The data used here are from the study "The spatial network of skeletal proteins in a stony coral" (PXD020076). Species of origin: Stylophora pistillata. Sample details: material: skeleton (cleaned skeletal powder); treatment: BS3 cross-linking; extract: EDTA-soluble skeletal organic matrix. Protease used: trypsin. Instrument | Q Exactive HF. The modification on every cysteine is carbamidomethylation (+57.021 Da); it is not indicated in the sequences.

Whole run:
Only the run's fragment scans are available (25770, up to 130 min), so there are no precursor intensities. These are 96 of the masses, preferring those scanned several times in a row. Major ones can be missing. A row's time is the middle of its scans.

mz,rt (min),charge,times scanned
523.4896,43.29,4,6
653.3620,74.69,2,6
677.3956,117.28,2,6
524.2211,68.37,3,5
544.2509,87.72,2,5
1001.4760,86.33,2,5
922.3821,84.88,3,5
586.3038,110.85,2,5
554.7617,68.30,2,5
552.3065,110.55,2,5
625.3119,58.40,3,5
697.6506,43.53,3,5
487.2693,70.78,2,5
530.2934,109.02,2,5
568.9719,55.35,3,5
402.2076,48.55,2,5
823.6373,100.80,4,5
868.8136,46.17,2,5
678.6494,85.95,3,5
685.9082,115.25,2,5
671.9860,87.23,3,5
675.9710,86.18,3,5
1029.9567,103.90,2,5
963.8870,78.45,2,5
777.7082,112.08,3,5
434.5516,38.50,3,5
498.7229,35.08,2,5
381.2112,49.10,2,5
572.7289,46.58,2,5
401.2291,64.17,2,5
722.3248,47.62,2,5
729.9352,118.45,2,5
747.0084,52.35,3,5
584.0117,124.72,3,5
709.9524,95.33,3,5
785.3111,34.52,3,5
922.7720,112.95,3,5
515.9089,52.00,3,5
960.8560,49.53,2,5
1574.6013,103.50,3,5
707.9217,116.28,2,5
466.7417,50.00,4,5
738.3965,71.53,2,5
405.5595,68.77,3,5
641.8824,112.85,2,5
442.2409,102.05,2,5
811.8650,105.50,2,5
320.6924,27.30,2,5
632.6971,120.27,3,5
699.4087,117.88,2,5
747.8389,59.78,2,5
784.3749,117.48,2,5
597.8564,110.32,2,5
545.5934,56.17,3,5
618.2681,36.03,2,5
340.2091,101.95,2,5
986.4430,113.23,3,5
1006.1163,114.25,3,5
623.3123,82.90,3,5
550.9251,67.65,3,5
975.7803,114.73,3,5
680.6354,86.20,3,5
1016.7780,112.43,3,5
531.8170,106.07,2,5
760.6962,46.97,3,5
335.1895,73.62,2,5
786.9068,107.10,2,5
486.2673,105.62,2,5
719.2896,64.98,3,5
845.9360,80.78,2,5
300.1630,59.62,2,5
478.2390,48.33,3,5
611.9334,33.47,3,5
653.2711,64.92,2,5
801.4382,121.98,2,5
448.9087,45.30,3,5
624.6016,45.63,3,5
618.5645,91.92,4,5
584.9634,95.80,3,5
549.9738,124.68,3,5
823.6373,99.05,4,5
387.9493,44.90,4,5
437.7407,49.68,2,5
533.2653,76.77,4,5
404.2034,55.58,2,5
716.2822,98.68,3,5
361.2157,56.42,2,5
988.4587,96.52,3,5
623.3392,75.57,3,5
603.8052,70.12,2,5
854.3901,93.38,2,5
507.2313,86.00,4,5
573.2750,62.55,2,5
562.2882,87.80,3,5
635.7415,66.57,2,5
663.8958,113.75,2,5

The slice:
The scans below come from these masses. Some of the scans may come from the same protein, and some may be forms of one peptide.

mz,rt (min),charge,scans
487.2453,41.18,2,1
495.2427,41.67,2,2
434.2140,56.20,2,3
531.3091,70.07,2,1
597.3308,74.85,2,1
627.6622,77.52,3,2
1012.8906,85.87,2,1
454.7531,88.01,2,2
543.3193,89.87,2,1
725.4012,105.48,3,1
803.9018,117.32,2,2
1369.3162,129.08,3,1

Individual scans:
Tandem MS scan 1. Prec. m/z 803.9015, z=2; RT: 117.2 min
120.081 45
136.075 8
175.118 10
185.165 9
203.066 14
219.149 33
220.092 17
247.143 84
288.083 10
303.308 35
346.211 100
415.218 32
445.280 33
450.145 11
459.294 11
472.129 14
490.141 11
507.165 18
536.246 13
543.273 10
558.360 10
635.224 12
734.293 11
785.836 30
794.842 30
Assigned peaks:
m/z 346.211: b3
m/z 247.143: b2
m/z 120.081: imm(F)
m/z 445.280: b4
m/z 219.149: a2
m/z 415.218: internal VLSD
m/z 507.165: y5
m/z 220.092: y2
m/z 203.066: y2-NH3
m/z 635.224: y7
m/z 734.293: y8
m/z 450.145: y4
m/z 490.141: y5-NH3
m/z 459.294: internal FVVL
m/z 558.360: b5
m/z 288.083: internal GDD
Best candidate: VFVVLSDIVGAGDDNS
Certainty: near certain

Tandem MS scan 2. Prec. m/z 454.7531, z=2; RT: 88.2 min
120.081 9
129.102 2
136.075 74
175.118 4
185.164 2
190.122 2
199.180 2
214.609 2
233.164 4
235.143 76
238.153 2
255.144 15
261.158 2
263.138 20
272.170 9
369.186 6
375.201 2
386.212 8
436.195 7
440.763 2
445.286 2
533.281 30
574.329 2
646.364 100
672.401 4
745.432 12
Assigned peaks:
m/z 646.364: y5
m/z 235.143: a2
m/z 136.075: imm(Y)
m/z 533.281: y4
m/z 263.138: b2
m/z 255.144: y2-NH3
m/z 745.432: y6
m/z 272.170: y2
m/z 120.081: imm(F)
m/z 386.212: y3
m/z 369.186: y3-NH3
m/z 233.164: internal LF-CO
m/z 175.118: y1
m/z 261.158: internal LF
m/z 375.201: internal LFN
Best candidate: YVLFNPR
Certainty: near certain

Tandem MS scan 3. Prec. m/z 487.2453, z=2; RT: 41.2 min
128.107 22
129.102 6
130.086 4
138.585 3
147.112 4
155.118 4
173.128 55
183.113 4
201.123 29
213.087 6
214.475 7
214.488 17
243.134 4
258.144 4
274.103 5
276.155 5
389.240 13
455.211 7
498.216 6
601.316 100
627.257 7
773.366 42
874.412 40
Assigned peaks:
m/z 601.316: y5
m/z 173.128: a2
m/z 773.366: y7
m/z 874.412: y8
m/z 201.123: b2
m/z 389.240: y3
m/z 455.211: internal PDLE
m/z 129.102: y1-H2O
m/z 213.087: internal DP
m/z 274.103: internal TGD
m/z 276.155: y2
m/z 130.086: y1-NH3
m/z 243.134: internal LE
m/z 183.113: b2-H2O
m/z 147.112: y1
m/z 258.144: b3
Best candidate: VTGDPDLEK
Certainty: near certain

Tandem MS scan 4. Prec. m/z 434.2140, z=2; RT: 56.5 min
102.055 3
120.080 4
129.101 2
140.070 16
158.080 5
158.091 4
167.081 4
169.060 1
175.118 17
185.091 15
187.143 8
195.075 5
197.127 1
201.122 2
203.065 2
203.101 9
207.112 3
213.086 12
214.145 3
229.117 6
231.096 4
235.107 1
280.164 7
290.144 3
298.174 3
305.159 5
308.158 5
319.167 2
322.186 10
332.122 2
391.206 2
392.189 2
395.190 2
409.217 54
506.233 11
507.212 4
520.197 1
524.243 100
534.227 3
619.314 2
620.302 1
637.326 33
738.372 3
Assigned peaks:
m/z 524.243: y4
m/z 409.217: y3
m/z 637.326: y5
m/z 175.118: y1
m/z 213.086: b2-H2O
m/z 506.233: y4-H2O
m/z 322.186: y2
m/z 203.101: a2
m/z 229.117: internal ID
m/z 305.159: y2-NH3
m/z 231.096: b2
m/z 120.080: imm(F)
m/z 158.091: y1-NH3
m/z 507.212: y4-NH3
m/z 738.372: y6
m/z 102.055: a1
m/z 207.112: internal SF-CO
m/z 392.189: y3-NH3
m/z 619.314: y5-H2O
m/z 319.167: y5 2+
m/z 391.206: y3-H2O
m/z 201.122: internal ID-CO
m/z 203.065: internal DS
m/z 235.107: internal SF
m/z 620.302: y5-NH3
Best candidate: ETIDSFR
Certainty: near certain

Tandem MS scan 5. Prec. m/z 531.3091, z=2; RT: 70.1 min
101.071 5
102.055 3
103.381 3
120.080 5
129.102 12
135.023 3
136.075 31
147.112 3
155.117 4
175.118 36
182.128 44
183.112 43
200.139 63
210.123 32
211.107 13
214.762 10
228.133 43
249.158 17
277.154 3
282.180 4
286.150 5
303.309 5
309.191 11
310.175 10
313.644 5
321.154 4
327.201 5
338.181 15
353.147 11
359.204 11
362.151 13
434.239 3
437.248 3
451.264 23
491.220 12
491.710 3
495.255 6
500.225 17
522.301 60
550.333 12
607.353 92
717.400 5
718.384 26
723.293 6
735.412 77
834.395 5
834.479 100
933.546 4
Assigned peaks:
m/z 834.479: y7
m/z 607.353: y5
m/z 735.412: y6
m/z 200.139: a2
m/z 522.301: parent-H2O 2+
m/z 228.133: b2
m/z 175.118: y1
m/z 210.123: b2-H2O
m/z 136.075: imm(Y)
m/z 718.384: y6-NH3
m/z 451.264: y3
m/z 249.158: internal LY-CO
m/z 338.181: y2
m/z 211.107: b2-NH3
m/z 550.333: y4
m/z 309.191: b3-H2O
m/z 310.175: b3-NH3
m/z 495.255: b5-NH3
m/z 101.071: a1
m/z 327.201: b3
m/z 933.546: y8
m/z 321.154: y2-NH3
m/z 277.154: internal LY
m/z 437.248: b4-H2O
m/z 434.239: y3-NH3
Best candidate: QVVQGVLYR
Certainty: near certain

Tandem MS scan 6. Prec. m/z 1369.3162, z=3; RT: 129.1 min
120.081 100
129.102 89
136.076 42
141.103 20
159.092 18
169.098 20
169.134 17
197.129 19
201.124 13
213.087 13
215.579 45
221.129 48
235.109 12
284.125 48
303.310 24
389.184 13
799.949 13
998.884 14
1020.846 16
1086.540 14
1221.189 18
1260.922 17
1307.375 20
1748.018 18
Assigned peaks: none
Best candidate: no peptide assigned

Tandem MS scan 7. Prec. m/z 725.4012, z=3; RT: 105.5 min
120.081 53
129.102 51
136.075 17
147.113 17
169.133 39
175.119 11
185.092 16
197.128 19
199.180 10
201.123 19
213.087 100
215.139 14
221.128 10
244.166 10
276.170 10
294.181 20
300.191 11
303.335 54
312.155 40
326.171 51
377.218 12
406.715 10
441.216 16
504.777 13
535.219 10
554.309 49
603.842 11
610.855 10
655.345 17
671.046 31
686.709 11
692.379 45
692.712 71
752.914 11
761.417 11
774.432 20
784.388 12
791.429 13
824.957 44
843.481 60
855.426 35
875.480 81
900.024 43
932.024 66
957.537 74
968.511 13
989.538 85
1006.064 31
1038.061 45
Assigned peaks:
m/z 213.087: internal PD
m/z 989.538: y17 2+
m/z 875.480: y15 2+
m/z 957.537: y17-CH4SO 2+
m/z 692.712: y18 3+ isotope
m/z 932.024: y16 2+
m/z 843.481: y15-CH4SO 2+
m/z 120.081: imm(F)
m/z 326.171: internal PDL
m/z 129.102: y1-H2O
m/z 1038.061: y18 2+
m/z 692.379: y18 3+
m/z 824.957: y14 2+
m/z 900.024: y16-CH4SO 2+
m/z 312.155: b3
m/z 169.133: a2
m/z 855.426: y7
m/z 1006.064: y18-CH4SO 2+
m/z 294.181: y2
m/z 774.432: y13 2+
m/z 197.128: b2
m/z 147.113: y1
m/z 655.345: y5
m/z 441.216: y3
m/z 185.092: internal PD-CO
m/z 215.139: internal LT
m/z 791.429: y7-CH4SO
m/z 968.511: y8
m/z 504.777: b9 2+
m/z 377.218: y3-CH4SO
m/z 784.388: y6
m/z 603.842: b11 2+
m/z 276.170: y2-H2O
Best candidate: VPDLTTQRPVVIAETIM(ox)FK
Certainty: near certain

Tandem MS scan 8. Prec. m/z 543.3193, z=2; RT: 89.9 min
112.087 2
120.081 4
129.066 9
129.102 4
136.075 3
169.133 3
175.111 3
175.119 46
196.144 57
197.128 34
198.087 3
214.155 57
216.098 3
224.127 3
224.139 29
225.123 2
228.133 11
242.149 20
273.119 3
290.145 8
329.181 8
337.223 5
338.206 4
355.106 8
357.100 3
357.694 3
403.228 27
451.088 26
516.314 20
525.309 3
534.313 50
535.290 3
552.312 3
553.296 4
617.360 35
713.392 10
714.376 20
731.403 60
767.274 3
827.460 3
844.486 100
Assigned peaks:
m/z 844.486: y7
m/z 731.403: y6
m/z 214.155: a2
m/z 534.313: parent-H2O 2+
m/z 175.119: y1
m/z 617.360: y5
m/z 224.139: b2-H2O
m/z 403.228: y3
m/z 516.314: y4
m/z 714.376: y6-NH3
m/z 242.149: b2
m/z 228.133: internal IN
m/z 713.392: y6-H2O
m/z 290.145: y2
m/z 329.181: internal INT
m/z 337.223: b3-H2O
m/z 553.296: b5-NH3
m/z 338.206: b3-NH3
m/z 827.460: y7-NH3
m/z 216.098: internal NT
m/z 198.087: internal NT-H2O
m/z 273.119: y2-NH3
m/z 357.694: y6-NH3 2+
m/z 552.312: b5-H2O
m/z 225.123: b2-NH3
m/z 112.087: imm(R-NH3)
Best candidate: QIINTIIDR
Certainty: near certain

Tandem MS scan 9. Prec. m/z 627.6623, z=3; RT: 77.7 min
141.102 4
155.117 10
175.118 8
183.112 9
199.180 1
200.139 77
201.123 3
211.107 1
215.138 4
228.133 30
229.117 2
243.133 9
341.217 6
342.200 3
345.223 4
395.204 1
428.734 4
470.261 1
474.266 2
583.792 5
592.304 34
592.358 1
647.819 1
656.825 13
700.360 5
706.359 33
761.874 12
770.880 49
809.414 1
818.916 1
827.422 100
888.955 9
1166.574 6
Assigned peaks:
m/z 827.422: y14 2+
m/z 200.139: a2
m/z 770.880: y13 2+
m/z 592.304: y10 2+
m/z 706.359: y12 2+
m/z 228.133: b2
m/z 656.825: y11 2+
m/z 761.874: y13-H2O 2+
m/z 243.133: internal IE
m/z 175.118: y1
m/z 1166.574: y10-NH3
m/z 341.217: b3
m/z 583.792: y10-NH3 2+
m/z 700.360: y6
m/z 428.734: y7 2+
m/z 215.138: internal IE-CO
m/z 345.223: y3
m/z 342.200: internal IEV
m/z 201.123: internal EV-CO
m/z 474.266: y4
m/z 229.117: internal EV
m/z 470.261: b4
m/z 818.916: y14-NH3 2+
m/z 809.414: b14-H2O 2+
m/z 647.819: y11-H2O 2+
m/z 211.107: b2-NH3
Best candidate: NIIEVEPTERPEEVAR
Certainty: near certain

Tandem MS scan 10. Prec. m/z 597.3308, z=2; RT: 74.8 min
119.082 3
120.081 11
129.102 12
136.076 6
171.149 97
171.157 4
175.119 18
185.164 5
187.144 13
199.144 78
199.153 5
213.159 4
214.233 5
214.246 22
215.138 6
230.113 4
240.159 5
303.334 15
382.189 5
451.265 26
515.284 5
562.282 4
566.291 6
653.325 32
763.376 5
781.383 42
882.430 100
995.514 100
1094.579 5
Assigned peaks:
m/z 882.430: y7
m/z 995.514: y8
m/z 171.149: a2
m/z 199.144: b2
m/z 781.383: y6
m/z 653.325: y5
m/z 451.265: y3
m/z 175.119: y1
m/z 187.144: internal IT-CO
m/z 566.291: y4
m/z 215.138: internal IT
m/z 136.076: imm(Y)
m/z 382.189: y6-H2O 2+
m/z 1094.579: y9
m/z 763.376: y6-H2O
m/z 185.164: internal VI-CO
m/z 213.159: internal VI
m/z 230.113: internal TQ
Best candidate: VVITQSDYIR
Certainty: near certain

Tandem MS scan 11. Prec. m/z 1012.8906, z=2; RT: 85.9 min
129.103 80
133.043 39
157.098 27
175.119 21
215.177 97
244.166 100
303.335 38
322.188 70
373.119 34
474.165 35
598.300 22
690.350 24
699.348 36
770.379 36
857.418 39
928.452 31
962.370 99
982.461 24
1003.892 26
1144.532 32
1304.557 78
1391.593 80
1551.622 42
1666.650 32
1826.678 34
Assigned peaks:
m/z 962.370: y16 2+
m/z 1391.593: y12
m/z 1304.557: y11
m/z 322.188: y2
m/z 1551.622: y13
m/z 857.418: y7
m/z 133.043: imm(C(cam))
m/z 699.348: y5
m/z 770.379: y6
m/z 474.165: b4
m/z 373.119: internal PCD
m/z 1826.678: y15
m/z 1144.532: y10
m/z 1666.650: y14
m/z 928.452: y8
m/z 1003.892: parent-H2O 2+
m/z 598.300: y4
m/z 175.119: y1
Best candidate: TPCDCSCDTASATFEFR
Certainty: near certain

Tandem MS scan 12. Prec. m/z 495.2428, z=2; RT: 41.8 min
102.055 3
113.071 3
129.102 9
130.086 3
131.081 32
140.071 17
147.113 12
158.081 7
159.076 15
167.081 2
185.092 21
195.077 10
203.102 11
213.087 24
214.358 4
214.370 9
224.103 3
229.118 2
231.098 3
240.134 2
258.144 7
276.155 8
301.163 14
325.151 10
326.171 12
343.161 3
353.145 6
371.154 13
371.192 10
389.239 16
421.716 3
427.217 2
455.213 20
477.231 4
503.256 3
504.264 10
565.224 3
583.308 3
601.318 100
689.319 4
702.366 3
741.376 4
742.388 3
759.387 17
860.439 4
Assigned peaks:
m/z 601.318: y5
m/z 131.081: internal TG-CO
m/z 213.087: b2-H2O
m/z 455.213: internal PDLE
m/z 759.387: y7
m/z 389.239: y3
m/z 159.076: internal TG
m/z 301.163: y5 2+
m/z 371.154: b4-H2O
m/z 147.113: y1
m/z 326.171: internal PDL
m/z 203.102: a2
m/z 504.264: y4
m/z 371.192: y7-H2O 2+
m/z 129.102: y1-H2O
m/z 276.155: y2
m/z 258.144: y2-H2O
m/z 741.376: y7-H2O
m/z 860.439: y8
m/z 583.308: y5-H2O
m/z 702.366: y6
m/z 130.086: y1-NH3
m/z 421.716: y8-H2O 2+
m/z 102.055: a1
m/z 231.098: b2
m/z 427.217: internal TPDL
m/z 229.118: internal DL
Best candidate: ETGTPDLEK
Certainty: near certain

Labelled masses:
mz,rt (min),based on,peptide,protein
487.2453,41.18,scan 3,VTGDPDLEK,COL6A6
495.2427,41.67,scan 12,ETGTPDLEK,COL6A6
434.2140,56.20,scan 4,ETIDSFR,Uncharacterized protein (A0A2B4RG31)
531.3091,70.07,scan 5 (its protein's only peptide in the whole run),QVVQGVLYR,Cystatin domain-containing protein (A0A2B4SHT6) (rests on one peptide)
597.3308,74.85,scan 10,VVITQSDYIR,COL6A6
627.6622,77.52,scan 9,NIIEVEPTERPEEVAR,COL6A6
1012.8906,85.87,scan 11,TPCDCSCDTASATFEFR,Uncharacterized protein (A0A2B4RG31)
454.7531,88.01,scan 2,YVLFNPR,COL6A6
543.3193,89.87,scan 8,QIINTIIDR,a variant or close relative of COL6A6
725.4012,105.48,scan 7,VPDLTTQRPVVIAETIM(ox)FK,COL6A6
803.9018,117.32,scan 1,VFVVLSDIVGAGDDNS,COL6A6
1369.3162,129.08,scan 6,unlabelled,-

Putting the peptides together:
- Scans 1, 2, 3, 7, 8, 9, 10 and 12: 8 peptides of Collagen alpha-6(VI) chain (COL6A6, A0A2B4SLF6) or of its close relatives.
- Scans 4 and 11: 2 peptides of Uncharacterized protein (AWC38_SpisGene18357, A0A2B4RG31). These scans cover residues 23-29 and 59-75 of its 596 residues.